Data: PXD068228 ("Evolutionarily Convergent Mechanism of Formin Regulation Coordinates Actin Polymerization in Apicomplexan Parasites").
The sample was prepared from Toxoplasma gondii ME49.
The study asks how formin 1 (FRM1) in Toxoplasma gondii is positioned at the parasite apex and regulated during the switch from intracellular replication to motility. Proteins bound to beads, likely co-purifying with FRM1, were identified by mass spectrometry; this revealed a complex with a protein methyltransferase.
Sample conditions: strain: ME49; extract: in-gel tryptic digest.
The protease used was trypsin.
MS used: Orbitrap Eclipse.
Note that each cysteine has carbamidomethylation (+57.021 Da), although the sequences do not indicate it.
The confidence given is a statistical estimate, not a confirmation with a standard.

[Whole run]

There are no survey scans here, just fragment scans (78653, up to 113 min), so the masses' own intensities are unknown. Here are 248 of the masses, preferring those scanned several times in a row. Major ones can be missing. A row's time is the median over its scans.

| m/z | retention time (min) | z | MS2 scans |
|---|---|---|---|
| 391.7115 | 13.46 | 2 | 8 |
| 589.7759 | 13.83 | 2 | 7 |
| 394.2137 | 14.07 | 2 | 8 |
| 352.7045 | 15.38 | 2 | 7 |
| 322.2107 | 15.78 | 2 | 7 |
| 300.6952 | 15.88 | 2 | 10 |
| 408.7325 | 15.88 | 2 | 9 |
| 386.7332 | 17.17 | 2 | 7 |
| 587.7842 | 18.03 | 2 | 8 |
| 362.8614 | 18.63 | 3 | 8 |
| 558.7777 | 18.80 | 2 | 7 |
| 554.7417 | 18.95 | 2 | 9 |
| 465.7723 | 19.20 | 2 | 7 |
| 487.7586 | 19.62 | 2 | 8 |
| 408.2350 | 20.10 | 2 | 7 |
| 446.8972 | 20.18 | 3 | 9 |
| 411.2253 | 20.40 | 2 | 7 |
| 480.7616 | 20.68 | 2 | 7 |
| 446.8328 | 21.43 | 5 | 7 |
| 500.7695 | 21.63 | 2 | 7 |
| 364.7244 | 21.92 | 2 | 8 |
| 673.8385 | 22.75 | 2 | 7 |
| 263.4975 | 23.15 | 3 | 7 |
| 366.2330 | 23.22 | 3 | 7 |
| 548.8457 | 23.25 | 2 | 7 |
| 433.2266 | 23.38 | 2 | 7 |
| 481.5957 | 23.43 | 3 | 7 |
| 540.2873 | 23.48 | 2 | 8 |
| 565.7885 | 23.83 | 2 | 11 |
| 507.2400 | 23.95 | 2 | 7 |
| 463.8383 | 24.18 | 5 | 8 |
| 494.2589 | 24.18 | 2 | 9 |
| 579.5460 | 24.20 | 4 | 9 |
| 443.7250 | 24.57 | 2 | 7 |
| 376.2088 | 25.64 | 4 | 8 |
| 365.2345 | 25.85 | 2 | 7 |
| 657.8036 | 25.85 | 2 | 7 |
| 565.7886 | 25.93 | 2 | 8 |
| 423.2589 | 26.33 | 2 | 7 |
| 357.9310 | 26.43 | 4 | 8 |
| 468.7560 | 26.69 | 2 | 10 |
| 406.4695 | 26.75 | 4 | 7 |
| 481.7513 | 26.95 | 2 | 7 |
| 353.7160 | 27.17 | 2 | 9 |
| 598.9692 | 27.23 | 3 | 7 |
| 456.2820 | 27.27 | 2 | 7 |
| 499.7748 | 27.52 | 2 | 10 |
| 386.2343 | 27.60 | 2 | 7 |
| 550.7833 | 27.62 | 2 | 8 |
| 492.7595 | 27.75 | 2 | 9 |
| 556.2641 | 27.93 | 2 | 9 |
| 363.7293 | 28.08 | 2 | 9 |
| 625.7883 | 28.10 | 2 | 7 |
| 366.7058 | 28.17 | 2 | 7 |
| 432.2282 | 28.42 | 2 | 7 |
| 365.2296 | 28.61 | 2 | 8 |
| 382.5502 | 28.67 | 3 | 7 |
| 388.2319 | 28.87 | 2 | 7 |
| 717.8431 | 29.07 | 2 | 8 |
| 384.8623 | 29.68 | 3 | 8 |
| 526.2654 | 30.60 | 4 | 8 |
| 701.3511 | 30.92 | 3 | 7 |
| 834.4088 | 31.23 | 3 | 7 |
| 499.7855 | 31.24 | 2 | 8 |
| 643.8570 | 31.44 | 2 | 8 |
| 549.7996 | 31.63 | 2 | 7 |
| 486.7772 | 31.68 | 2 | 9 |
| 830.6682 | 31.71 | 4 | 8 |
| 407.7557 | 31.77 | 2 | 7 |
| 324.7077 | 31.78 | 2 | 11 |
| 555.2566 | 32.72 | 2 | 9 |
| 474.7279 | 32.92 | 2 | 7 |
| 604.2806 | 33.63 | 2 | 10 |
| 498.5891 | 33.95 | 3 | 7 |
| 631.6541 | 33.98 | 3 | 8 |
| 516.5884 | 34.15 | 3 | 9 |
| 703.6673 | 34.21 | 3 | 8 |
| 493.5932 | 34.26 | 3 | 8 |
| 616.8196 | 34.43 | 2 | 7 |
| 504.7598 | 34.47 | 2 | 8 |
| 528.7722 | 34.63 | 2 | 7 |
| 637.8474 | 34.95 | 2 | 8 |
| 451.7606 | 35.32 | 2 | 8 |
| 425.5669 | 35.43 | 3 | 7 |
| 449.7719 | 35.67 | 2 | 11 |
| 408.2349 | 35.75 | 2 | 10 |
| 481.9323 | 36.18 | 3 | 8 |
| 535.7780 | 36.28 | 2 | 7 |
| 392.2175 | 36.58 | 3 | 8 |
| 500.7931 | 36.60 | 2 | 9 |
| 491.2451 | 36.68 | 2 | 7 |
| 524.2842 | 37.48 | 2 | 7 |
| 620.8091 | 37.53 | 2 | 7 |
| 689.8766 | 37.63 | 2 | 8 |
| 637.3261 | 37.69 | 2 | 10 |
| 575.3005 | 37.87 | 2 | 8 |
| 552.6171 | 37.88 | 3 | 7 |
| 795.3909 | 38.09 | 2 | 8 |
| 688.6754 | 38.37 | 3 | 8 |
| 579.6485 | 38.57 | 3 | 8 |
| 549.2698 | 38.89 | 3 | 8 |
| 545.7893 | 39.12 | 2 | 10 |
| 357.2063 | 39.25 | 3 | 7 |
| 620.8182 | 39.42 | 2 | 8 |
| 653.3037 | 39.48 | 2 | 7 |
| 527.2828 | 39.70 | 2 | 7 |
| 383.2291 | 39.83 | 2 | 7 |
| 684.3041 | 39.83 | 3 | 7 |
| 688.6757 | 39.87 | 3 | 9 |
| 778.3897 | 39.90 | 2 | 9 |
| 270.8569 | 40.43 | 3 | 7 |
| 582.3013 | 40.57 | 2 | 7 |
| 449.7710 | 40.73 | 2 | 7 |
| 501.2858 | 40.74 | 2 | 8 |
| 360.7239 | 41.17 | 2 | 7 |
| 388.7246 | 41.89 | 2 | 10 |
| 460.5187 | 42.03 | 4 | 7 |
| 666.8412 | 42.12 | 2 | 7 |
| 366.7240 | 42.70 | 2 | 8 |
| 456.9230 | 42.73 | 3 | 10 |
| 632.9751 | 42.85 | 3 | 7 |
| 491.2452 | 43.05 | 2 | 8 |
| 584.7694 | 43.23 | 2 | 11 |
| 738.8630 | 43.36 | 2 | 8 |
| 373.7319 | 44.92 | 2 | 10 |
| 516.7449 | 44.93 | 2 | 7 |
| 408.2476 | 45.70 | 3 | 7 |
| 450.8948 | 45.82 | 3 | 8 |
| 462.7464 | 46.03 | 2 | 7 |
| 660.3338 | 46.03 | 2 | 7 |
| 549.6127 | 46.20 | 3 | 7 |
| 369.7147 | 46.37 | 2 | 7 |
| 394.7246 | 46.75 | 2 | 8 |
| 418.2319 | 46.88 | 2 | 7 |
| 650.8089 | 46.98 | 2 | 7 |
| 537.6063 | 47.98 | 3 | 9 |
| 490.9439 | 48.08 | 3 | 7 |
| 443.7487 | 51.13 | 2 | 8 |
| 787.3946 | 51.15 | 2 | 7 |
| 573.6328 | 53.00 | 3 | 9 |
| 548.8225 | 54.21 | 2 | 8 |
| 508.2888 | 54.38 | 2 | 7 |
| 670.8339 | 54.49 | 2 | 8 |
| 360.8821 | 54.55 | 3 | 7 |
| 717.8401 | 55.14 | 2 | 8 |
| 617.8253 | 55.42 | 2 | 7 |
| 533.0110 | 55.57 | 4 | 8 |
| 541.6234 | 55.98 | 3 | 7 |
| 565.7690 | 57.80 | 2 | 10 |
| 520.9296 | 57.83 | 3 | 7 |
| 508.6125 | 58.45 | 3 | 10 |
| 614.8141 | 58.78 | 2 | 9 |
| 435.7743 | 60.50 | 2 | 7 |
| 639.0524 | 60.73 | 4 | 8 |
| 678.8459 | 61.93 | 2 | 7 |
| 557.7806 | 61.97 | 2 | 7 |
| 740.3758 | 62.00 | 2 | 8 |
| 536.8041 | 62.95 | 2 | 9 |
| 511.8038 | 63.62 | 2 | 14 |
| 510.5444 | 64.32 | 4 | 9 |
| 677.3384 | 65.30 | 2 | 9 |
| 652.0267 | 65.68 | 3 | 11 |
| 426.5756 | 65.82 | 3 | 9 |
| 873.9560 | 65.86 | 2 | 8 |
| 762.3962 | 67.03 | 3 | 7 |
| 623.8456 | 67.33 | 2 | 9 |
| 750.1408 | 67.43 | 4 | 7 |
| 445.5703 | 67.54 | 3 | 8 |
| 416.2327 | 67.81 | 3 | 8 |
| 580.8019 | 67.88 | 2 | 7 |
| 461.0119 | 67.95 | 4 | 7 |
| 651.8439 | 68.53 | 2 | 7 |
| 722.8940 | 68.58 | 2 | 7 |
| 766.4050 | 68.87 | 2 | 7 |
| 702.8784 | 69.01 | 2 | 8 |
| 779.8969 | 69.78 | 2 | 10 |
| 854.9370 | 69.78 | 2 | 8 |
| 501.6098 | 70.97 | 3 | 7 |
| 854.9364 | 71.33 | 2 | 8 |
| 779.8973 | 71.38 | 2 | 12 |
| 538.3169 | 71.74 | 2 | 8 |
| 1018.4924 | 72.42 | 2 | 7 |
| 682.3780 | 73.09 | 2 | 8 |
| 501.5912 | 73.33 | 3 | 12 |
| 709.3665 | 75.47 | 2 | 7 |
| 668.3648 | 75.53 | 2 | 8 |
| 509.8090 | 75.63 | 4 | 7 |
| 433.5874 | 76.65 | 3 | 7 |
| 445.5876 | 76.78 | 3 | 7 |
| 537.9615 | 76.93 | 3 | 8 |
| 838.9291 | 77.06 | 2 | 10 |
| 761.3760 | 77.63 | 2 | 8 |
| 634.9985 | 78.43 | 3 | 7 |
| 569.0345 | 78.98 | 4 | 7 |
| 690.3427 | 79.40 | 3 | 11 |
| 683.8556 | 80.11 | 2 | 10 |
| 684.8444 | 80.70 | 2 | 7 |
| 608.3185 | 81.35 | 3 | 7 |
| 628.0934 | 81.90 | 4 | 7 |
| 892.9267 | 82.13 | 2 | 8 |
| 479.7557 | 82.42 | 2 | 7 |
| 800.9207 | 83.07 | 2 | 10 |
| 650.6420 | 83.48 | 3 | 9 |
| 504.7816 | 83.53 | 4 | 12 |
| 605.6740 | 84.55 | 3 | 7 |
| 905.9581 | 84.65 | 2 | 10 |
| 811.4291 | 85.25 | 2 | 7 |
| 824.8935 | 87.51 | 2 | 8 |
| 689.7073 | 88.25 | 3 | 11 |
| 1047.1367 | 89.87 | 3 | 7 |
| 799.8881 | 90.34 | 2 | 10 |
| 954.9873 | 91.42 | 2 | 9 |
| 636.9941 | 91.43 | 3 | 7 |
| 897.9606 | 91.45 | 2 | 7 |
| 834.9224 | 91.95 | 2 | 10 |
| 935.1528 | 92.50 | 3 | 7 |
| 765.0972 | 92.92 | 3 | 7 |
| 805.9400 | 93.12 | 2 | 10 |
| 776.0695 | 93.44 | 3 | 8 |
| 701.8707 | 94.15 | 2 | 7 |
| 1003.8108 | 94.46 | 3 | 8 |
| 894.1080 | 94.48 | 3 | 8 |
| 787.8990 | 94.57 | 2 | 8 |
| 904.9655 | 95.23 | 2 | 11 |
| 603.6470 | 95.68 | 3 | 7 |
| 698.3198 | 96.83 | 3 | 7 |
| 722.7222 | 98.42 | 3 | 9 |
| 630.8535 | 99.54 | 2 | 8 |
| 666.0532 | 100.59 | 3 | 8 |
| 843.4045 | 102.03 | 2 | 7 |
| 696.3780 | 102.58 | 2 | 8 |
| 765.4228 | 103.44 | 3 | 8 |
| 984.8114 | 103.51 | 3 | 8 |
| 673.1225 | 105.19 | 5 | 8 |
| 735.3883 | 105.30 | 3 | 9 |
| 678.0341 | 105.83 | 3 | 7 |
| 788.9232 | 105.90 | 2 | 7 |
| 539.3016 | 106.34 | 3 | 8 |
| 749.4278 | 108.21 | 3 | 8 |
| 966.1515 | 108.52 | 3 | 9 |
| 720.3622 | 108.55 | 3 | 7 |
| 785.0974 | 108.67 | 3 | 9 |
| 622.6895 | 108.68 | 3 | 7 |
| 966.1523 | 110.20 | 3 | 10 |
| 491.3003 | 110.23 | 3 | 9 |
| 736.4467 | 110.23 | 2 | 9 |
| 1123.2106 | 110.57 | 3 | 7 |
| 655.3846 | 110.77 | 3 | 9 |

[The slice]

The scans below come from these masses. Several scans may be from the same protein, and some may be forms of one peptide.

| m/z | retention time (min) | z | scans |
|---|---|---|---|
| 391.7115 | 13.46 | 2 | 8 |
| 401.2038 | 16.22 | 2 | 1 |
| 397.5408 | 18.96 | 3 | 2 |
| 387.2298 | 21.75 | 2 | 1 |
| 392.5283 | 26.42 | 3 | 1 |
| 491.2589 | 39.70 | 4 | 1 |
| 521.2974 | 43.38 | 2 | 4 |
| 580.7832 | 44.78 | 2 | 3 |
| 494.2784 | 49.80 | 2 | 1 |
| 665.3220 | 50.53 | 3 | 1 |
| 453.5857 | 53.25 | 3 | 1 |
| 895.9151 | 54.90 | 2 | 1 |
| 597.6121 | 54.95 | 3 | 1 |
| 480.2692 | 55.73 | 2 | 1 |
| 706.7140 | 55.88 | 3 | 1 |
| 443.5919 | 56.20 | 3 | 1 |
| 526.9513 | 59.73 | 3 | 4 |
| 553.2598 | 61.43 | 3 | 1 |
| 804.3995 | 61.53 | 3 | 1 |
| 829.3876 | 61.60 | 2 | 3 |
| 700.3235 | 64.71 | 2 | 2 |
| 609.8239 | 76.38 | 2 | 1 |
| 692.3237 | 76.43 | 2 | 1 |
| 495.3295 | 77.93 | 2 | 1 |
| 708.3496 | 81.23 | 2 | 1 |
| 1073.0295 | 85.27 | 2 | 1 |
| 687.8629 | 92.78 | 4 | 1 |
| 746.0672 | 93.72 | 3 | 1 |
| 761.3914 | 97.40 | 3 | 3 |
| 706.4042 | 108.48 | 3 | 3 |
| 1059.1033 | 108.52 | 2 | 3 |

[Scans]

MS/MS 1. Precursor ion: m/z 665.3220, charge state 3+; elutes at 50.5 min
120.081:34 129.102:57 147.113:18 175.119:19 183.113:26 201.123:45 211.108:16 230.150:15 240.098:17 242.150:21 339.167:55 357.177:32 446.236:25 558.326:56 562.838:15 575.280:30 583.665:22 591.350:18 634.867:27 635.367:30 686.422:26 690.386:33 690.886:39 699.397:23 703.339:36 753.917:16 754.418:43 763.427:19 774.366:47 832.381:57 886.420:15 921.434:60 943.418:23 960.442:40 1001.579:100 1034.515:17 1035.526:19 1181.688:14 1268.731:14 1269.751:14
Peaks accounted for: 175.119 is y1 | 446.236 is y4 | 575.280 is y5 | 703.339 is y6 | 832.381 is y7 | 960.442 is y8 | 774.366 is b7 | 921.434 is b8 | 1034.515 is b9 | 943.418 is y8-NH3 | 357.177 is internal LQD | 120.081 is immonium F | 1035.526 is b9 13C
First choice: KLQDSSDFLQEQEEAAR
Confidence: 0.99
From: Uncharacterized protein (TGME49_225380, S8G5S9)

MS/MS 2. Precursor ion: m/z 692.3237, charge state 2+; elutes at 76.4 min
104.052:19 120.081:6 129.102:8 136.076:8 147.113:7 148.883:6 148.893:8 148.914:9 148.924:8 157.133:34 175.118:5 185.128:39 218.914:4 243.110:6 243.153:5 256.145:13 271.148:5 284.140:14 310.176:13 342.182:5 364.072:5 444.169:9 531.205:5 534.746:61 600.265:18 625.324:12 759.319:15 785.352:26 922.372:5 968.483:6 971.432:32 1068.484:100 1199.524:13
Peaks accounted for: 147.113 is y1 | 310.176 is y2 | 625.324 is y5 | 785.352 is y6 | 971.432 is y7 | 1068.484 is y8 | 534.746 is y8++ | 1199.524 is y9 | 600.265 is y9++ | 185.128 is b2 | 129.102 is y1-H2O | 157.133 is a2 | 256.145 is internal PW-CO | 284.140 is internal PW | 444.169 is internal PWC | 531.205 is internal PWCS | 759.319 is internal PWCSVE | 104.052 is immonium M | 136.076 is immonium Y
First choice: ALMPWCSVEYK
Confidence: 0.99
From: PDI family protein (TGME49_225790, A0A125YFI4)

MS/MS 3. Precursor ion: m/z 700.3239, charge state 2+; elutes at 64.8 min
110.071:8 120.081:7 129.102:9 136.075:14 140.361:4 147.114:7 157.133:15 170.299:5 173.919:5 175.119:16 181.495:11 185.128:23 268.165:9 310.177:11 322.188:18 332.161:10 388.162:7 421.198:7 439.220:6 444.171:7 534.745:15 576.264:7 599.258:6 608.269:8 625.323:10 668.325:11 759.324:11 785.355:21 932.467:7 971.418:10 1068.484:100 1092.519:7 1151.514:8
Compared with scan 2, the neutral mass is about 16.00 Da heavier. The peaks in common include scan 2's b2, y1, y2, y5, y6, y7, y8 and y8++. Shifted by that mass, divided by the ion's charge: that scan's y9++ to 608.269.
Peaks accounted for: 147.114 is y1 | 310.177 is y2 | 439.220 is y3 | 625.323 is y5 | 785.355 is y6 | 971.418 is y7 | 1068.484 is y8 | 534.745 is y8++ | 608.269 is y9++ | 185.128 is b2 | 332.161 is b3 | 129.102 is y1-H2O | 1151.514 is y9-CH4SO | 576.264 is y9-CH4SO++ | 599.258 is y9-H2O++ | 268.165 is b3-CH4SO | 157.133 is a2 | 668.325 is prec-CH4SO++ | 444.171 is internal PWC | 136.075 is immonium Y
First choice: ALM(+15.99)PWCSVEYK
Confidence: 0.99
From: PDI family protein (TGME49_225790, A0A125YFI4)

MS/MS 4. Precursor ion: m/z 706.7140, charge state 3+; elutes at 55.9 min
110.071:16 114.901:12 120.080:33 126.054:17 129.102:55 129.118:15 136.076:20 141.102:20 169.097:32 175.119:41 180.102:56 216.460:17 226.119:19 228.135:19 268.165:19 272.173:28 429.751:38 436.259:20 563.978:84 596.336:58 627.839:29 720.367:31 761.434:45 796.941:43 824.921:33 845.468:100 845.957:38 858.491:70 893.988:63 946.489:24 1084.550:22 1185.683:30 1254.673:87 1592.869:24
Peaks accounted for: 175.119 is y1 | 272.173 is y2 | 761.434 is y7 | 858.491 is y8 | 429.751 is y8++ | 1254.673 is y12 | 627.839 is y12++ | 1592.869 is y16 | 796.941 is y16++ | 845.468 is y17++ | 893.988 is y18++ | 268.165 is b3-CH4SO | 141.102 is internal AP-CO | 169.097 is internal AP | 226.119 is internal PGA | 436.259 is internal PPGAL | 110.071 is immonium H
First choice: IM(+15.99)APPPGALPANNPPHALAPR
Confidence: 0.90
From: Cyclin-dependent kinase 2 homolog (TGME49_249260, S8EVL9)

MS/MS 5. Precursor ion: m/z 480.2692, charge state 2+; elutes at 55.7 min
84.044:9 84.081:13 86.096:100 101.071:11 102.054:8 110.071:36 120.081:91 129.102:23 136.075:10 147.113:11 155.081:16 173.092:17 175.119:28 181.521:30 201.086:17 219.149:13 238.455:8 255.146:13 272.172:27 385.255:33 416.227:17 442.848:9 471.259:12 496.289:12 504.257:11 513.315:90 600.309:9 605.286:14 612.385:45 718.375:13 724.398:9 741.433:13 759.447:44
Peaks accounted for: 175.119 is y1 | 272.172 is y2 | 385.255 is y3 | 513.315 is y4 | 612.385 is y5 | 759.447 is y6 | 201.086 is b2 | 255.146 is y2-NH3 | 496.289 is y4-NH3 | 102.054 is a1 | 173.092 is a2 | 471.259 is prec-H2O++ | 84.044 is immonium E-H2O | 86.096 is immonium L/I | 101.071 is immonium Q | 120.081 is immonium F
First choice: EAFVQLPR
Confidence: 0.99
From: Cyclin-dependent kinase 2 homolog (TGME49_249260, S8EVL9)

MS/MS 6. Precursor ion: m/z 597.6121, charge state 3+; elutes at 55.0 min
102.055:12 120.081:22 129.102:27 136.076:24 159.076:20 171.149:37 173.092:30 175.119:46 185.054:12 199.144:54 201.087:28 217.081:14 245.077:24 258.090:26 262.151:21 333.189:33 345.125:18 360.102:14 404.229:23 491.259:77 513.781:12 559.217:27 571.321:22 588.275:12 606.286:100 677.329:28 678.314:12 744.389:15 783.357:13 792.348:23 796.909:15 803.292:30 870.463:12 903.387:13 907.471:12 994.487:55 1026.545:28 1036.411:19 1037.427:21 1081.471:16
Peaks accounted for: 175.119 is y1 | 262.151 is y2 | 333.189 is y3 | 404.229 is y4 | 491.259 is y5 | 606.286 is y6 | 677.329 is y7 | 792.348 is y8 | 1036.411 is y10 | 199.144 is b2 | 588.275 is y6-H2O | 903.387 is y9-H2O | 171.149 is a2 | 159.076 is internal SA | 217.081 is internal DE-CO | 245.077 is internal DE | 258.090 is internal PC | 345.125 is internal PCS | 360.102 is internal DED | 559.217 is internal PCSVD | 102.055 is immonium E
First choice: VVLPCSVDEDADSAASR
Confidence: 0.99
From: Cyclin-dependent kinase 2 homolog (TGME49_249260, S8EVL9)

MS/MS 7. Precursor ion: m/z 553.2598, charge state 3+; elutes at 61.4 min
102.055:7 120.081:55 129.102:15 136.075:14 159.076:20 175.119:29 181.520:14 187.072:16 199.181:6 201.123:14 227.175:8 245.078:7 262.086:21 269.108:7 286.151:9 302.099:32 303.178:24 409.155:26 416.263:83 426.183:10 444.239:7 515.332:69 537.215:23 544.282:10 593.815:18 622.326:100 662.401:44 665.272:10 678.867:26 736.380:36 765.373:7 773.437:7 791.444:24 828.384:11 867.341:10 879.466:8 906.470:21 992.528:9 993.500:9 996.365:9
Peaks accounted for: 175.119 is y1 | 303.178 is y2 | 416.263 is y3 | 515.332 is y4 | 662.401 is y5 | 791.444 is y6 | 906.470 is y7 | 993.500 is y8 | 262.086 is b2 | 409.155 is b3 | 537.215 is b4 | 665.272 is b5 | 867.341 is b7 | 286.151 is y2-NH3 | 773.437 is y6-H2O | 245.078 is internal DE | 102.055 is immonium E | 120.081 is immonium F
First choice: M(+15.99)NFQQSDEFVLQR
Confidence: 0.99
From: PDI family protein (TGME49_225790, A0A125YFI4)

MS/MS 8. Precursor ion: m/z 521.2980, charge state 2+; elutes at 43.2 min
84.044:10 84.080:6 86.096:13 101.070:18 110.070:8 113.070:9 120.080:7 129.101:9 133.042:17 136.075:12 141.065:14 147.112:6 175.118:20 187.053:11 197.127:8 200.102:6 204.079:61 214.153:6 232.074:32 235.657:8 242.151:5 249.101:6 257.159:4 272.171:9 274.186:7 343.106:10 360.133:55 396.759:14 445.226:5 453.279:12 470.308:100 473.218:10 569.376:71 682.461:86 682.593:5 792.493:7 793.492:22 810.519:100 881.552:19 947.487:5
Peaks accounted for: 175.118 is y1 | 274.186 is y2 | 470.308 is y4 | 235.657 is y4++ | 569.376 is y5 | 682.461 is y6 | 810.519 is y7 | 881.552 is y8 | 232.074 is b2 | 360.133 is b3 | 473.218 is b4 | 257.159 is y2-NH3 | 453.279 is y4-NH3 | 793.492 is y7-NH3 | 343.106 is b3-NH3 | 133.042 is a1 | 204.079 is a2 | 197.127 is internal VP | 200.102 is internal AQ | 214.153 is internal QI-CO | 242.151 is internal QI | 84.044 is immonium Q-NH3 | 86.096 is immonium L/I | 101.070 is immonium Q
First choice: CAQIVPVVR
Confidence: 0.99
From: PDI family protein (TGME49_225790, A0A125YFI4)

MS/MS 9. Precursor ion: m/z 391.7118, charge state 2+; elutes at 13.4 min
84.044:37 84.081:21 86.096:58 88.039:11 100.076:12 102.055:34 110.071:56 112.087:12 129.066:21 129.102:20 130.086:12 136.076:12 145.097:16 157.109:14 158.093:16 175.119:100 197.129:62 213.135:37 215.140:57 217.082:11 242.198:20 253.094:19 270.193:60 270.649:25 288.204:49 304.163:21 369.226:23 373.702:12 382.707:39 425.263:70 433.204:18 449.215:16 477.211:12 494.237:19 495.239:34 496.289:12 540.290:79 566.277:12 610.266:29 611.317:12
Peaks accounted for: -
First choice: none found

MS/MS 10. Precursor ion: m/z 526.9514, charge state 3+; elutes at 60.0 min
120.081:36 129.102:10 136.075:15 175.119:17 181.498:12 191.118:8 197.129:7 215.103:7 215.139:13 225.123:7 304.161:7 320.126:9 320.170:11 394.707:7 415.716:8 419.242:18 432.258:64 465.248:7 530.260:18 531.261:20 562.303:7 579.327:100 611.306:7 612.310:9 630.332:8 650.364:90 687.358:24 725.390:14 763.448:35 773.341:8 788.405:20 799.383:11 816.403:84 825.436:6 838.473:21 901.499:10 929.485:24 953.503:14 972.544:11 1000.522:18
Peaks accounted for: 175.119 is y1 | 432.258 is y4 | 579.327 is y5 | 650.364 is y6 | 763.448 is y7 | 320.170 is b2 | 419.242 is b3 | 630.332 is b5 | 687.358 is b6 | 816.403 is b7 | 929.485 is b8 | 465.248 is b8++ | 1000.522 is b9 | 562.303 is y5-NH3 | 788.405 is a7 | 197.129 is internal VP | 120.081 is immonium F | 136.075 is immonium Y
First choice: YRVPNGELAFGTVR
Confidence: 0.99
From: PDI family protein (TGME49_225790, A0A125YFI4)

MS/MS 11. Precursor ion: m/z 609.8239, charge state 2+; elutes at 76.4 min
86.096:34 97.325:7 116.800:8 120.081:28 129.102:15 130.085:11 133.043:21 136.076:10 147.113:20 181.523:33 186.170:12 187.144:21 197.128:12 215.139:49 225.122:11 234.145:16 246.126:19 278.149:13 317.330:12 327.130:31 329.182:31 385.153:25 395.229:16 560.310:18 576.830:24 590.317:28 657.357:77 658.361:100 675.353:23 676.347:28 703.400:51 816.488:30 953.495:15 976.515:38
Peaks accounted for: 147.113 is y1 | 234.145 is y2 | 590.317 is y5 | 703.400 is y6 | 816.488 is y7 | 976.515 is y8 | 129.102 is y1-H2O | 130.085 is y1-NH3 | 225.122 is b2-H2O | 385.153 is b3-H2O | 215.139 is a2 | 86.096 is immonium L/I | 133.043 is immonium C(cam)
First choice: EICLLNELSK
Confidence: 0.99
From: Cyclin-dependent kinase 2 homolog (TGME49_249260, S8EVL9)

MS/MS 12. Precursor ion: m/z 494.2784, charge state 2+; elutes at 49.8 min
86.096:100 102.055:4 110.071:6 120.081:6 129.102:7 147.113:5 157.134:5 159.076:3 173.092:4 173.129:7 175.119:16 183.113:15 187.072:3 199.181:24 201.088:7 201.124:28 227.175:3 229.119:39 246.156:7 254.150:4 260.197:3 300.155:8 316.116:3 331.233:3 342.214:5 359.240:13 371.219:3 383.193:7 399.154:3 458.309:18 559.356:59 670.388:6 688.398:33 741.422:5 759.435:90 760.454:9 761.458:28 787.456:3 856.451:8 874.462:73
Peaks accounted for: 175.119 is y1 | 246.156 is y2 | 359.240 is y3 | 458.309 is y4 | 559.356 is y5 | 688.398 is y6 | 759.435 is y7 | 874.462 is y8 | 229.119 is b2 | 300.155 is b3 | 342.214 is y3-NH3 | 670.388 is y6-H2O | 741.422 is y7-H2O | 371.219 is y7-H2O++ | 856.451 is y8-H2O | 201.124 is a2 | 159.076 is internal DA-CO | 173.092 is internal AE-CO | 187.072 is internal DA | 201.088 is internal AE | 316.116 is internal DAE | 86.096 is immonium L/I | 102.055 is immonium E
First choice: LDAETVLAR
Confidence: 0.99
From: pyruvate carboxylase (TGME49_284190, S8F846)

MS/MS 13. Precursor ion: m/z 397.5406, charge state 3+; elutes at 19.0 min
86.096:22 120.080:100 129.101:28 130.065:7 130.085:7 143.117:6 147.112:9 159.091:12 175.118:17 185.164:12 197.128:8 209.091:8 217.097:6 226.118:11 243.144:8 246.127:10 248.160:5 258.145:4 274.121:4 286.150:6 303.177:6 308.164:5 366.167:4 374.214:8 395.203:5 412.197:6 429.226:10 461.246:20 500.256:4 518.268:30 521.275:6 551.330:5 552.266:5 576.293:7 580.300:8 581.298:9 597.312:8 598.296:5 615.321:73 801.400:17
Peaks accounted for: 175.118 is y1 | 303.177 is y2 | 374.214 is y3 | 461.246 is y4 | 518.268 is y5 | 615.321 is y6 | 308.164 is y6++ | 801.400 is y7 | 576.293 is b4 | 286.150 is y2-NH3 | 500.256 is y5-H2O | 597.312 is y6-H2O | 598.296 is y6-NH3 | 243.144 is internal NK | 429.226 is internal NKW | 120.080 is immonium F | 159.091 is immonium W
First choice: FNKWPGSAQR
Confidence: 0.99
From: PDI family protein (TGME49_225790, A0A125YFI4)

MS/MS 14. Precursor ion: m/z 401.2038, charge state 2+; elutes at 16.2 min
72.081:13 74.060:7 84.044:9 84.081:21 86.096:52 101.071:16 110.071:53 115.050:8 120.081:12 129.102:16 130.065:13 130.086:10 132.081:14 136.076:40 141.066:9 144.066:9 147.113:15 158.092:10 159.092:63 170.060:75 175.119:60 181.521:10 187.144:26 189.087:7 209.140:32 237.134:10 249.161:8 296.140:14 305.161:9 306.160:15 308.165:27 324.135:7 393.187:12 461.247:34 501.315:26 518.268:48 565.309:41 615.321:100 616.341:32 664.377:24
Against scan 13, this peptide measures about 389.21 Da lighter. Shared peaks include that scan's y1, y4, y5, y6 and y6++.
Peaks accounted for: 175.119 is y1 | 461.247 is y4 | 518.268 is y5 | 615.321 is y6 | 308.165 is y6++ | 158.092 is y1-NH3 | 84.044 is immonium Q-NH3 | 101.071 is immonium Q | 159.092 is immonium W
First choice: WPGSAQR
Confidence: 0.98
From: PDI family protein (TGME49_225790, A0A125YFI4)

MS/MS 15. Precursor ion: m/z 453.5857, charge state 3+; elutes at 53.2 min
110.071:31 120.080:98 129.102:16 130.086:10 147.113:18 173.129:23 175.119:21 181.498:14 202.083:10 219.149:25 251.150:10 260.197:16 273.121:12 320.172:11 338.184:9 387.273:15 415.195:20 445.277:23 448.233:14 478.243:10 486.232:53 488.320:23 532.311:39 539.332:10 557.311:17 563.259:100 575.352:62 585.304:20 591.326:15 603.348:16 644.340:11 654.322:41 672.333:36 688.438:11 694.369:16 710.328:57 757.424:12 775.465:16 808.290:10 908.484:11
Peaks accounted for: 147.113 is y1 | 260.197 is y2 | 445.277 is y5 | 532.311 is y6 | 603.348 is y7 | 908.484 is y10 | 129.102 is y1-H2O | 130.086 is y1-NH3 | 591.326 is b6-H2O | 173.129 is a2 | 202.083 is internal SGG | 273.121 is internal ASGG | 320.172 is internal SLH-H2O | 338.184 is internal SLH | 110.071 is immonium H | 120.080 is immonium F
First choice: LSLHSAFASGGALK
Confidence: 0.90
From: Cyclin-dependent kinase 2 homolog (TGME49_249260, S8EVL9)
Probably mixed in: REEAVSLSTLVR (3+), giving 175.119 is y1 | 387.273 is y3 | 415.195 is b3 | 486.232 is b4 | 488.320 is y4 | 575.352 is y5 | 585.304 is b5 | 672.333 is b6 | 688.438 is y6 | 775.465 is y7

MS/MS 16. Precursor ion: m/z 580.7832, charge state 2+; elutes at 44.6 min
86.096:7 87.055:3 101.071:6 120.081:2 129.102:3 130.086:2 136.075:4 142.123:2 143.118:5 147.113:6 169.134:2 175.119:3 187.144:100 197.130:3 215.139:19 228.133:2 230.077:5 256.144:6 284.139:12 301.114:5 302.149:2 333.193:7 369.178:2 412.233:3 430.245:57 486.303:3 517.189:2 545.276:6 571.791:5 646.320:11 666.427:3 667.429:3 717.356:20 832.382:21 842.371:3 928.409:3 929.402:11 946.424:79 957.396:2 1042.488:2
Peaks accounted for: 147.113 is y1 | 333.193 is y2 | 430.245 is y3 | 545.276 is y4 | 646.320 is y5 | 717.356 is y6 | 832.382 is y7 | 946.424 is y8 | 215.139 is b2 | 129.102 is y1-H2O | 130.086 is y1-NH3 | 412.233 is y3-H2O | 928.409 is y8-H2O | 929.402 is y8-NH3 | 1042.488 is y9-NH3 | 197.130 is b2-H2O | 187.144 is a2 | 228.133 is internal LN | 230.077 is internal ND | 256.144 is internal PW-CO | 284.139 is internal PW | 301.114 is internal NDA | 86.096 is immonium L/I | 87.055 is immonium N
First choice: TLNDATDPWK
Confidence: 0.99
From: PDI family protein (TGME49_225790, A0A125YFI4)

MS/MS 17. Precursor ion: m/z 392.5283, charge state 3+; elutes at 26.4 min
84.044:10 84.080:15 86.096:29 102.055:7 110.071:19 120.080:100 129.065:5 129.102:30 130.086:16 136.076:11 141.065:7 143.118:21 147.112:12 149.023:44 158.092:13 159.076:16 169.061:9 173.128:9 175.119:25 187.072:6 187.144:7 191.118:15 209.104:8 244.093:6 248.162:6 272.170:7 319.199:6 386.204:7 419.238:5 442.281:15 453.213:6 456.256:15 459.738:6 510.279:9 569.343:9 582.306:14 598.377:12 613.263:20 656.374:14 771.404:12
Peaks accounted for: 147.112 is y1 | 248.162 is y2 | 319.199 is y3 | 456.256 is y4 | 569.343 is y5 | 656.374 is y6 | 771.404 is y7 | 386.204 is y7++ | 459.738 is y8++ | 187.072 is b2 | 129.102 is y1-H2O | 130.086 is y1-NH3 | 169.061 is b2-H2O | 102.055 is a1 | 159.076 is a2 | 129.065 is internal GA | 209.104 is internal HA | 453.213 is internal DSLH | 84.044 is immonium E-H2O | 84.080 is immonium K-NH3 | 86.096 is immonium L/I | 110.071 is immonium H | 120.080 is immonium F
First choice: EGAFDSLHATK
Confidence: 0.99
From: Cyclin-dependent kinase 2 homolog (TGME49_249260, S8EVL9)

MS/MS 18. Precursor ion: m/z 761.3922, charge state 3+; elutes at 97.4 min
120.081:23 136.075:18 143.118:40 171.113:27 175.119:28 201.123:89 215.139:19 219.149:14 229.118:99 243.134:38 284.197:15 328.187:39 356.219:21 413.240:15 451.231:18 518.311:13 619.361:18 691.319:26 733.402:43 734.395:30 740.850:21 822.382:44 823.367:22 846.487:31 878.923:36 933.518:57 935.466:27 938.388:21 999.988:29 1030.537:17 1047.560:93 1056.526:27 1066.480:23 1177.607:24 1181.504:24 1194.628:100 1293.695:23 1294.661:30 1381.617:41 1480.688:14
Peaks accounted for: 175.119 is y1 | 451.231 is y3 | 938.388 is y7 | 1066.480 is y8 | 1181.504 is y9 | 1381.617 is y11 | 691.319 is y11++ | 1480.688 is y12 | 740.850 is y12++ | 822.382 is y13++ | 878.923 is y14++ | 935.466 is y15++ | 999.988 is y16++ | 1056.526 is y17++ | 171.113 is b2 | 284.197 is b3 | 413.240 is b4 | 143.118 is a2 | 201.123 is internal SL | 215.139 is internal IE-CO | 229.118 is internal LD | 243.134 is internal IE | 356.219 is internal IEI | 120.081 is immonium F | 136.075 is immonium Y
First choice: AVIEIIYVSLDKDEQDFER
Confidence: 0.99
From: PDI family protein (TGME49_225790, A0A125YFI4)

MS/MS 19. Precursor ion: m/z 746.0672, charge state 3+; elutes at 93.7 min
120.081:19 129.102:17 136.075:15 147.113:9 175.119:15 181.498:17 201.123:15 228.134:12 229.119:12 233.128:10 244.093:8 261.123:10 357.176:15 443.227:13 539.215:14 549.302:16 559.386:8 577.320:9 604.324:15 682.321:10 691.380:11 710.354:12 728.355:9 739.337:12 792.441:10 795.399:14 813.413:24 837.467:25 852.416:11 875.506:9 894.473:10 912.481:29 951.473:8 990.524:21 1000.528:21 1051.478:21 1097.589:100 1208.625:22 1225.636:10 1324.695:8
Peaks accounted for: 147.113 is y1 | 559.386 is y5 | 837.467 is y7 | 1000.528 is y8 | 1097.589 is y9 | 549.302 is y9++ | 1225.636 is y10 | 1324.695 is y11 | 229.119 is b2 | 357.176 is b4 | 813.413 is b10 | 912.481 is b11 | 129.102 is y1-H2O | 1208.625 is y10-NH3 | 604.324 is y10-H2O++ | 795.399 is b10-H2O | 894.473 is b11-H2O | 201.123 is a2 | 228.134 is internal VQ | 233.128 is internal PY-CO | 244.093 is internal DGA | 261.123 is internal PY | 539.215 is internal PYYD | 136.075 is immonium Y
First choice: LDGAIGASGAVVQPYYDSLLVK
Confidence: 0.90
From: pyruvate carboxylase (TGME49_284190, S8F846)
Probably mixed in: KFFAESPEDPVDALTTGVWK (3+), giving 691.380 is y6 | 710.354 is b6 | 990.524 is y9 | 1051.478 is b9

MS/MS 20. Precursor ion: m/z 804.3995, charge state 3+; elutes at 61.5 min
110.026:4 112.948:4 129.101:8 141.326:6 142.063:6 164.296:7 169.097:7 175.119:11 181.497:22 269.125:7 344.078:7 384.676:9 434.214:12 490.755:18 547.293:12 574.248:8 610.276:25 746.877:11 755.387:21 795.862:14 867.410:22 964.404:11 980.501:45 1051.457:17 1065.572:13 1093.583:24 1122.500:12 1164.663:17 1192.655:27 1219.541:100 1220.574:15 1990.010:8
Peaks accounted for: 175.119 is y1 | 964.404 is y9 | 1051.457 is y10 | 1122.500 is y11 | 1219.541 is y12 | 610.276 is y12++ | 574.248 is b4 | 384.676 is b6++ | 867.410 is b7 | 434.214 is b7++ | 980.501 is b8 | 490.755 is b8++ | 1093.583 is b9 | 547.293 is b9++ | 1192.655 is b10 | 1164.663 is a10 | 169.097 is internal PA
First choice: RCEQPPVLIVPASGSEEACGVR
Confidence: 0.90
From: Cyclin-dependent kinase 2 homolog (TGME49_249260, S8EVL9)

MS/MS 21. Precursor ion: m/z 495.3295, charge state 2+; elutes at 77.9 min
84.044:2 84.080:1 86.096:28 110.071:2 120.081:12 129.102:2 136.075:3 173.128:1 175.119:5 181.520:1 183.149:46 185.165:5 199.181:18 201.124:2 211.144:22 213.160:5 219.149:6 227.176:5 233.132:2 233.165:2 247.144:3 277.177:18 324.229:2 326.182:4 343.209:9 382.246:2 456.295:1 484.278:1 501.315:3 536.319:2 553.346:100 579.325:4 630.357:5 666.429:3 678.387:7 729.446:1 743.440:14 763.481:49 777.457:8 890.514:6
Peaks accounted for: 175.119 is y1 | 343.209 is y3 | 456.295 is y4 | 553.346 is y5 | 277.177 is y5++ | 666.429 is y6 | 763.481 is y7 | 382.246 is y7++ | 227.176 is b2 | 324.229 is b3 | 326.182 is y3-NH3 | 536.319 is y5-NH3 | 199.181 is a2 | 183.149 is internal IP-CO | 211.144 is internal IP | 86.096 is immonium L/I
First choice: LIPIPLPAR
Confidence: 0.99
From: Uncharacterized protein (TGME49_225380, S8G5S9)

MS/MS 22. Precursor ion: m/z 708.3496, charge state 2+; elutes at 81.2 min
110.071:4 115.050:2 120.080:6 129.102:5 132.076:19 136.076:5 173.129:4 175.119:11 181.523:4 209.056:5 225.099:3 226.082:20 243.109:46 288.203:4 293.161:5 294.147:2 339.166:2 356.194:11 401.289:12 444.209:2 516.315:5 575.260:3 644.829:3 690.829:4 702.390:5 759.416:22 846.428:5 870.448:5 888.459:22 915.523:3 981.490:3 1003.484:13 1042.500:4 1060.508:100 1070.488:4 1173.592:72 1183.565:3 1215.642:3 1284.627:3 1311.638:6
Peaks accounted for: 175.119 is y1 | 288.203 is y2 | 401.289 is y3 | 516.315 is y4 | 702.390 is y5 | 759.416 is y6 | 888.459 is y7 | 1003.484 is y8 | 1060.508 is y9 | 1173.592 is y10 | 243.109 is b2 | 356.194 is b3 | 870.448 is y7-H2O | 1042.500 is y9-H2O | 1284.627 is y11-NH3 | 225.099 is b2-H2O | 226.082 is b2-NH3 | 339.166 is b3-NH3
First choice: NQIGDEGWDLLR
Confidence: 0.99
From: Cyclin-dependent kinase 2 homolog (TGME49_249260, S8EVL9)

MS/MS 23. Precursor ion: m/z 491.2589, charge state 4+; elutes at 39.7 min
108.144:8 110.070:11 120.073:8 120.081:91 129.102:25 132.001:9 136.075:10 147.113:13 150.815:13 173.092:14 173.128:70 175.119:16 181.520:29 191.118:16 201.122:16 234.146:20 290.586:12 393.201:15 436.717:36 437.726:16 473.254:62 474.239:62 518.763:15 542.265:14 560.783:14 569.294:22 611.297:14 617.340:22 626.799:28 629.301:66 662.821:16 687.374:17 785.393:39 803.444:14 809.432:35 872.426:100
Peaks accounted for: 175.119 is y1 | 542.265 is y4 | 629.301 is y5 | 785.393 is y7 | 393.201 is y7++ | 872.426 is y8 | 436.717 is y8++ | 201.122 is b2 | 803.444 is b8 | 611.297 is y5-H2O | 617.340 is b6-H2O | 173.128 is a2 | 110.070 is immonium H
First choice: SLPHSLPASTVSGVSTHER
Confidence: 0.90
From: Cyclin-dependent kinase 2 homolog (TGME49_249260, S8EVL9)

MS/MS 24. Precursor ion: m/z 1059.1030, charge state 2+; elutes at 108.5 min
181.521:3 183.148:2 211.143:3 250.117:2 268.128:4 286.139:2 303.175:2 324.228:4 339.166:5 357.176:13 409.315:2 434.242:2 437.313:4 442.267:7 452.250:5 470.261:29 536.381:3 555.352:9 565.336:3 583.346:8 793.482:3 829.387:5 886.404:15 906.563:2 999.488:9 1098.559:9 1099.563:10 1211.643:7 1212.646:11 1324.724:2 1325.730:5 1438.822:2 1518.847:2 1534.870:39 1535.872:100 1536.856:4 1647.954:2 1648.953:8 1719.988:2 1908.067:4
Peaks accounted for: 303.175 is y3 | 829.387 is y8 | 886.404 is y9 | 999.488 is y10 | 1098.559 is y11 | 1211.643 is y12 | 1324.724 is y13 | 1534.870 is y15 | 1647.954 is y16 | 211.143 is b2 | 470.261 is b5 | 583.346 is b6 | 793.482 is b8 | 906.563 is b9 | 452.250 is b5-H2O | 565.336 is b6-H2O | 183.148 is a2 | 442.267 is a5 | 555.352 is a6 | 268.128 is internal PST-H2O | 286.139 is internal PST | 324.228 is internal IPL | 357.176 is internal PSTA | 437.313 is internal IPLL | 536.381 is internal PLLIV | 1099.563 is y11 13C | 1212.646 is y12 13C
First choice: IPSTAIPLLIVIGPNGEEAGR
Confidence: 0.99
From: PDI family protein (TGME49_225790, A0A125YFI4)

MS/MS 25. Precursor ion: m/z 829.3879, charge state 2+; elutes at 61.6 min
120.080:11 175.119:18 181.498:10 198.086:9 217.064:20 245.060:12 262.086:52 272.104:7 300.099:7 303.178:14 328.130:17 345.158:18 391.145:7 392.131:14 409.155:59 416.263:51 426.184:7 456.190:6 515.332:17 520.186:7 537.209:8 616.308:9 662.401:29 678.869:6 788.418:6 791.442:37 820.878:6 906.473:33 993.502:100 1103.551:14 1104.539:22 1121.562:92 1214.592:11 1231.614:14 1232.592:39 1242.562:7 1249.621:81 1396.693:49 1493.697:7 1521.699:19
The same neutral mass as scan 7, in a different charge state and at about the same time. The peaks in common include that scan's y1, y2, y3, y4, y5, y6, y7 and y8.
Peaks accounted for: 175.119 is y1 | 303.178 is y2 | 416.263 is y3 | 515.332 is y4 | 662.401 is y5 | 791.442 is y6 | 906.473 is y7 | 993.502 is y8 | 1121.562 is y9 | 1249.621 is y10 | 1396.693 is y11 | 262.086 is b2 | 409.155 is b3 | 537.209 is b4 | 1103.551 is y9-H2O | 1104.539 is y9-NH3 | 1231.614 is y10-H2O | 1232.592 is y10-NH3 | 616.308 is y10-H2O++ | 1493.697 is y12-NH3 | 198.086 is b2-CH4SO | 245.060 is b2-NH3 | 345.158 is b3-CH4SO | 391.145 is b3-H2O | 392.131 is b3-NH3 | 520.186 is b4-NH3 | 820.878 is prec-NH3++ | 120.080 is immonium F
First choice: M(+15.99)NFQQSDEFVLQR
Confidence: 0.99
From: PDI family protein (TGME49_225790, A0A125YFI4)

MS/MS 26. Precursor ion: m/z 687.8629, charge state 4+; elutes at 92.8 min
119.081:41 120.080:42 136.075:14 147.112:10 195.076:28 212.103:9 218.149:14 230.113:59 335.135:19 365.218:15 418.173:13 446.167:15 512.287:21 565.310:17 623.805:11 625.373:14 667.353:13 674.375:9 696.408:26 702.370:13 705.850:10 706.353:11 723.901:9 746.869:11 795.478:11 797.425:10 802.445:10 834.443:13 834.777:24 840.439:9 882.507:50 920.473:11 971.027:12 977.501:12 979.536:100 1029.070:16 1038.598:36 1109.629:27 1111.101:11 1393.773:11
Peaks accounted for: 147.112 is y1 | 218.149 is y2 | 365.218 is y3 | 512.287 is y4 | 625.373 is y5 | 696.408 is y6 | 795.478 is y7 | 882.507 is y8 | 1038.598 is y10 | 1109.629 is y11 | 1393.773 is y13 | 979.536 is y18++ | 1029.070 is y19++ | 840.439 is y23+++ | 230.113 is b2 | 746.869 is b13++ | 971.027 is y18-NH3++ | 212.103 is b2-H2O | 335.135 is internal GNY | 565.310 is internal PVRPD | 702.370 is internal PVRPDH | 120.080 is immonium F | 136.075 is immonium Y
First choice: TQQGNYVPVRPDHFAGVSVALFFAK
Confidence: 0.99
From: PDI family protein (TGME49_225790, A0A125YFI4)

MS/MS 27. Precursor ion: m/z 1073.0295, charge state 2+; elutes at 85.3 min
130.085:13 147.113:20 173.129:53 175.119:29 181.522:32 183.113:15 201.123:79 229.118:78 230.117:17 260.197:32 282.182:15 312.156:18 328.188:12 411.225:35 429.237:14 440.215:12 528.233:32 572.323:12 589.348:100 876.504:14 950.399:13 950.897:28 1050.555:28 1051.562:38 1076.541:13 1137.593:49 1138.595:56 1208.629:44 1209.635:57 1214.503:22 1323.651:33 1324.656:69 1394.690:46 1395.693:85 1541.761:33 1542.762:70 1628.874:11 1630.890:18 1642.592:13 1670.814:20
Peaks accounted for: 175.119 is y1 | 589.348 is y5 | 876.504 is y8 | 1050.555 is y10 | 1137.593 is y11 | 1208.629 is y12 | 1323.651 is y13 | 1394.690 is y14 | 1541.761 is y15 | 201.123 is b2 | 572.323 is y5-NH3 | 183.113 is b2-H2O | 173.129 is a2 | 1138.595 is y11 13C | 1209.635 is y12 13C
First choice: SISSTQFADASSSSSLPGFLR
Confidence: 0.99
From: Cyclin-dependent kinase 2 homolog (TGME49_249260, S8EVL9)

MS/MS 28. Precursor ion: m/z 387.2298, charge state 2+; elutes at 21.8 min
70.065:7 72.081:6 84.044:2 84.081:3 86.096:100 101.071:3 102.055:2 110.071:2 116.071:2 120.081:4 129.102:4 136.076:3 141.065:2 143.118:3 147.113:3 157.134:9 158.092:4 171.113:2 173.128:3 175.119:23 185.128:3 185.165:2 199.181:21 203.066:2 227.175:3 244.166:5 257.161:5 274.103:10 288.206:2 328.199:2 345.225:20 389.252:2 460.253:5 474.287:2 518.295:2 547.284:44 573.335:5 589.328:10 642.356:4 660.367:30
Peaks accounted for: 175.119 is y1 | 345.225 is y3 | 460.253 is y4 | 547.284 is y5 | 660.367 is y6 | 227.175 is b2 | 158.092 is y1-NH3 | 257.161 is y2-NH3 | 328.199 is y3-NH3 | 642.356 is y6-H2O | 199.181 is a2 | 143.118 is internal AV-CO | 171.113 is internal AV | 203.066 is internal SD | 274.103 is internal SDA | 72.081 is immonium V | 86.096 is immonium L/I
First choice: ILSDAVR
Confidence: 0.99
From: pyruvate carboxylase (TGME49_284190, S8F846)

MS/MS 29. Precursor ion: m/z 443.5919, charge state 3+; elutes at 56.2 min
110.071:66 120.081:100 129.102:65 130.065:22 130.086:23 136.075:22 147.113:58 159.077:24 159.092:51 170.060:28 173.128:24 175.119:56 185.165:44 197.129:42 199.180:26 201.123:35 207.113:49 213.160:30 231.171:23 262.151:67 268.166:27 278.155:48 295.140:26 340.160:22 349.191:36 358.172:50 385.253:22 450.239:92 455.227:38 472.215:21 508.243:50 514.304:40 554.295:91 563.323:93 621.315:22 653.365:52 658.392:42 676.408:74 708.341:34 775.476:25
Peaks accounted for: 147.113 is y1 | 278.155 is y2 | 349.191 is y3 | 450.239 is y4 | 563.323 is y5 | 676.408 is y6 | 775.476 is y7 | 358.172 is b3 | 455.227 is b4 | 554.295 is b5 | 653.365 is b6 | 129.102 is y1-H2O | 130.086 is y1-NH3 | 658.392 is y6-H2O | 340.160 is b3-H2O | 185.165 is internal VI-CO | 197.129 is internal PV | 213.160 is internal VI
First choice: KNDPVVIITAMK
Confidence: 0.99
From: pyruvate carboxylase (TGME49_284190, S8F846)

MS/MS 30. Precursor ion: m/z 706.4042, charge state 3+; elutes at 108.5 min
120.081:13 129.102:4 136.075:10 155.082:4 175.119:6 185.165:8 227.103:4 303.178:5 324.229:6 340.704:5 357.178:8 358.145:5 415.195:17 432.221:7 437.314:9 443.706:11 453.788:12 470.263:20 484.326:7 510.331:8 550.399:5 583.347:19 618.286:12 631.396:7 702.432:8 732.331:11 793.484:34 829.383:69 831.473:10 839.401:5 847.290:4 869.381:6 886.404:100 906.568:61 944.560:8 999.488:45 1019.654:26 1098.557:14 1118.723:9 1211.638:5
The same neutral mass as scan 24, at another charge and at about the same time. Recurring here: that scan's b8, b9, y3, y8, y9, y10, y11 and y12.
Peaks accounted for: 175.119 is y1 | 303.178 is y3 | 432.221 is y4 | 618.286 is y6 | 732.331 is y7 | 829.383 is y8 | 415.195 is y8++ | 886.404 is y9 | 443.706 is y9++ | 999.488 is y10 | 1098.557 is y11 | 1211.638 is y12 | 470.263 is b5 | 583.347 is b6 | 793.484 is b8 | 906.568 is b9 | 1019.654 is b10 | 1118.723 is b11 | 869.381 is y9-NH3 | 155.082 is internal GP | 324.229 is internal IPL | 357.178 is internal PSTA | 437.314 is internal IPLL
First choice: IPSTAIPLLIVIGPNGEEAGR
Confidence: 0.99
From: PDI family protein (TGME49_225790, A0A125YFI4)
Probably mixed in: CEGSGESASYFLEAFPVLR (3+), giving 484.326 is y4 | 631.396 is y5 | 702.432 is y6 | 831.473 is y7 | 944.560 is y8

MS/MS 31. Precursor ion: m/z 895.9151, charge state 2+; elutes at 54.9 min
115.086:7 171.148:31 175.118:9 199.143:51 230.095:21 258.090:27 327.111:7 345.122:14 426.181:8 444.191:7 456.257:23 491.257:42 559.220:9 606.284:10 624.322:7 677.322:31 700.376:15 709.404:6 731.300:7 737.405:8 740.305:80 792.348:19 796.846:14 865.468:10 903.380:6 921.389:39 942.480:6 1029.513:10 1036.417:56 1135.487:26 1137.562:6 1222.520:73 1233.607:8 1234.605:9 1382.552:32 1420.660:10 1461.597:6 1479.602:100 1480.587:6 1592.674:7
The same neutral mass as scan 6, at another charge and at about the same time. Recurring here: that scan's b2, y1, y5, y6, y7, y8 and y10.
Peaks accounted for: 175.118 is y1 | 491.257 is y5 | 606.284 is y6 | 677.322 is y7 | 792.348 is y8 | 921.389 is y9 | 1036.417 is y10 | 1135.487 is y11 | 1222.520 is y12 | 1382.552 is y13 | 1479.602 is y14 | 740.305 is y14++ | 1592.674 is y15 | 796.846 is y15++ | 199.143 is b2 | 903.380 is y9-H2O | 1461.597 is y14-H2O | 731.300 is y14-H2O++ | 737.405 is b7-H2O | 171.148 is a2 | 230.095 is internal PC-CO | 258.090 is internal PC | 327.111 is internal PCS-H2O | 345.122 is internal PCS | 444.191 is internal PCSV | 559.220 is internal PCSVD
First choice: VVLPCSVDEDADSAASR
Confidence: 0.99
From: Cyclin-dependent kinase 2 homolog (TGME49_249260, S8EVL9)
Probably mixed in: RPGANAGLQGSQQGEGFSGNAPFPPSR (3+), giving 456.257 is y4 | 624.322 is b7 | 700.376 is y6 | 865.468 is b9 | 942.480 is y9 | 1029.513 is y10 | 1233.607 is y12

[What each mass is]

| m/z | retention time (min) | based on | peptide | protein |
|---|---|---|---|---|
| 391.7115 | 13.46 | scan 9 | unassigned | - |
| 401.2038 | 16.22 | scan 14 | WPGSAQR | PDI family protein (A0A125YFI4) |
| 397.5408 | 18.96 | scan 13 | FNKWPGSAQR | PDI family protein (A0A125YFI4) |
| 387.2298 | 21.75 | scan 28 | ILSDAVR | pyruvate carboxylase (S8F846) |
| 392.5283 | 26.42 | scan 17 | EGAFDSLHATK | Cyclin-dependent kinase 2 homolog (S8EVL9) |
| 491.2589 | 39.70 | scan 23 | SLPHSLPASTVSGVSTHER | Cyclin-dependent kinase 2 homolog (S8EVL9) |
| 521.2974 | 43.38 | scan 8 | CAQIVPVVR | PDI family protein (A0A125YFI4) |
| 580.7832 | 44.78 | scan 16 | TLNDATDPWK | PDI family protein (A0A125YFI4) |
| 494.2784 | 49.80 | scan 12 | LDAETVLAR | pyruvate carboxylase (S8F846) |
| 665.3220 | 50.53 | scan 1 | KLQDSSDFLQEQEEAAR | Uncharacterized protein (S8G5S9) |
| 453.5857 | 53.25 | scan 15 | LSLHSAFASGGALK | Cyclin-dependent kinase 2 homolog (S8EVL9) |
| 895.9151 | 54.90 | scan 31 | VVLPCSVDEDADSAASR | Cyclin-dependent kinase 2 homolog (S8EVL9) |
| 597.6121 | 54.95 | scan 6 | VVLPCSVDEDADSAASR | Cyclin-dependent kinase 2 homolog (S8EVL9) |
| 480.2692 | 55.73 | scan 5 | EAFVQLPR | Cyclin-dependent kinase 2 homolog (S8EVL9) |
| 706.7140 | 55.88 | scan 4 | IM(+15.99)APPPGALPANNPPHALAPR | Cyclin-dependent kinase 2 homolog (S8EVL9) |
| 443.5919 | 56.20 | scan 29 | KNDPVVIITAMK | pyruvate carboxylase (S8F846) |
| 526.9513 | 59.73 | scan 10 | YRVPNGELAFGTVR | PDI family protein (A0A125YFI4) |
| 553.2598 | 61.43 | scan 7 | M(+15.99)NFQQSDEFVLQR | PDI family protein (A0A125YFI4) |
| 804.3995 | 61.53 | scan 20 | RCEQPPVLIVPASGSEEACGVR | Cyclin-dependent kinase 2 homolog (S8EVL9) |
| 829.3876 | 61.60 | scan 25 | M(+15.99)NFQQSDEFVLQR | PDI family protein (A0A125YFI4) |
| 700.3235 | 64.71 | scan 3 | ALM(+15.99)PWCSVEYK | PDI family protein (A0A125YFI4) |
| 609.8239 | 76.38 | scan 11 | EICLLNELSK | Cyclin-dependent kinase 2 homolog (S8EVL9) |
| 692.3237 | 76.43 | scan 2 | ALMPWCSVEYK | PDI family protein (A0A125YFI4) |
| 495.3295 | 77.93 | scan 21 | LIPIPLPAR | Uncharacterized protein (S8G5S9) |
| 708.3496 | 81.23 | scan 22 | NQIGDEGWDLLR | Cyclin-dependent kinase 2 homolog (S8EVL9) |
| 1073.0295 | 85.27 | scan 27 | SISSTQFADASSSSSLPGFLR | Cyclin-dependent kinase 2 homolog (S8EVL9) |
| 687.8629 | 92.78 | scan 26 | TQQGNYVPVRPDHFAGVSVALFFAK | PDI family protein (A0A125YFI4) |
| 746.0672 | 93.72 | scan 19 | LDGAIGASGAVVQPYYDSLLVK | pyruvate carboxylase (S8F846) |
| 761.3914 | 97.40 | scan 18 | AVIEIIYVSLDKDEQDFER | PDI family protein (A0A125YFI4) |
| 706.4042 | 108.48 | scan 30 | IPSTAIPLLIVIGPNGEEAGR | PDI family protein (A0A125YFI4) |
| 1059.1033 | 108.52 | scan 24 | IPSTAIPLLIVIGPNGEEAGR | PDI family protein (A0A125YFI4) |

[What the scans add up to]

- Scans 1 and 21: 2 peptides of Uncharacterized protein (TGME49_225380, S8G5S9). These scans cover residues 70-78 and 225-241 of its 447 residues.
- Scans 2, 3, 7, 8, 10, 13, 14, 16, 18, 24, 25, 26 and 30: 10 peptides of PDI family protein (TGME49_225790, A0A125YFI4). These scans cover residues 16-40, 46-54, 67-85, 88-98, 109-156, 161-170 and 173-182 of its 189 residues.
- Scans 4, 5, 6, 11, 15, 17, 20, 22, 23, 27 and 31: 10 peptides of Cyclin-dependent kinase 2 homolog (TGME49_249260, S8EVL9). These scans cover residues 119-140, 433-453, 507-516, 655-671, 674-694, 820-831, 955-973, 1021-1028, 1111-1121 and 1209-1222 of its 1908 residues.
- Scans 12, 19, 28 and 29: 4 peptides of pyruvate carboxylase (TGME49_284190, S8F846). These scans cover residues 464-470, 590-611, 1140-1148 and 1346-1357 of its 1391 residues.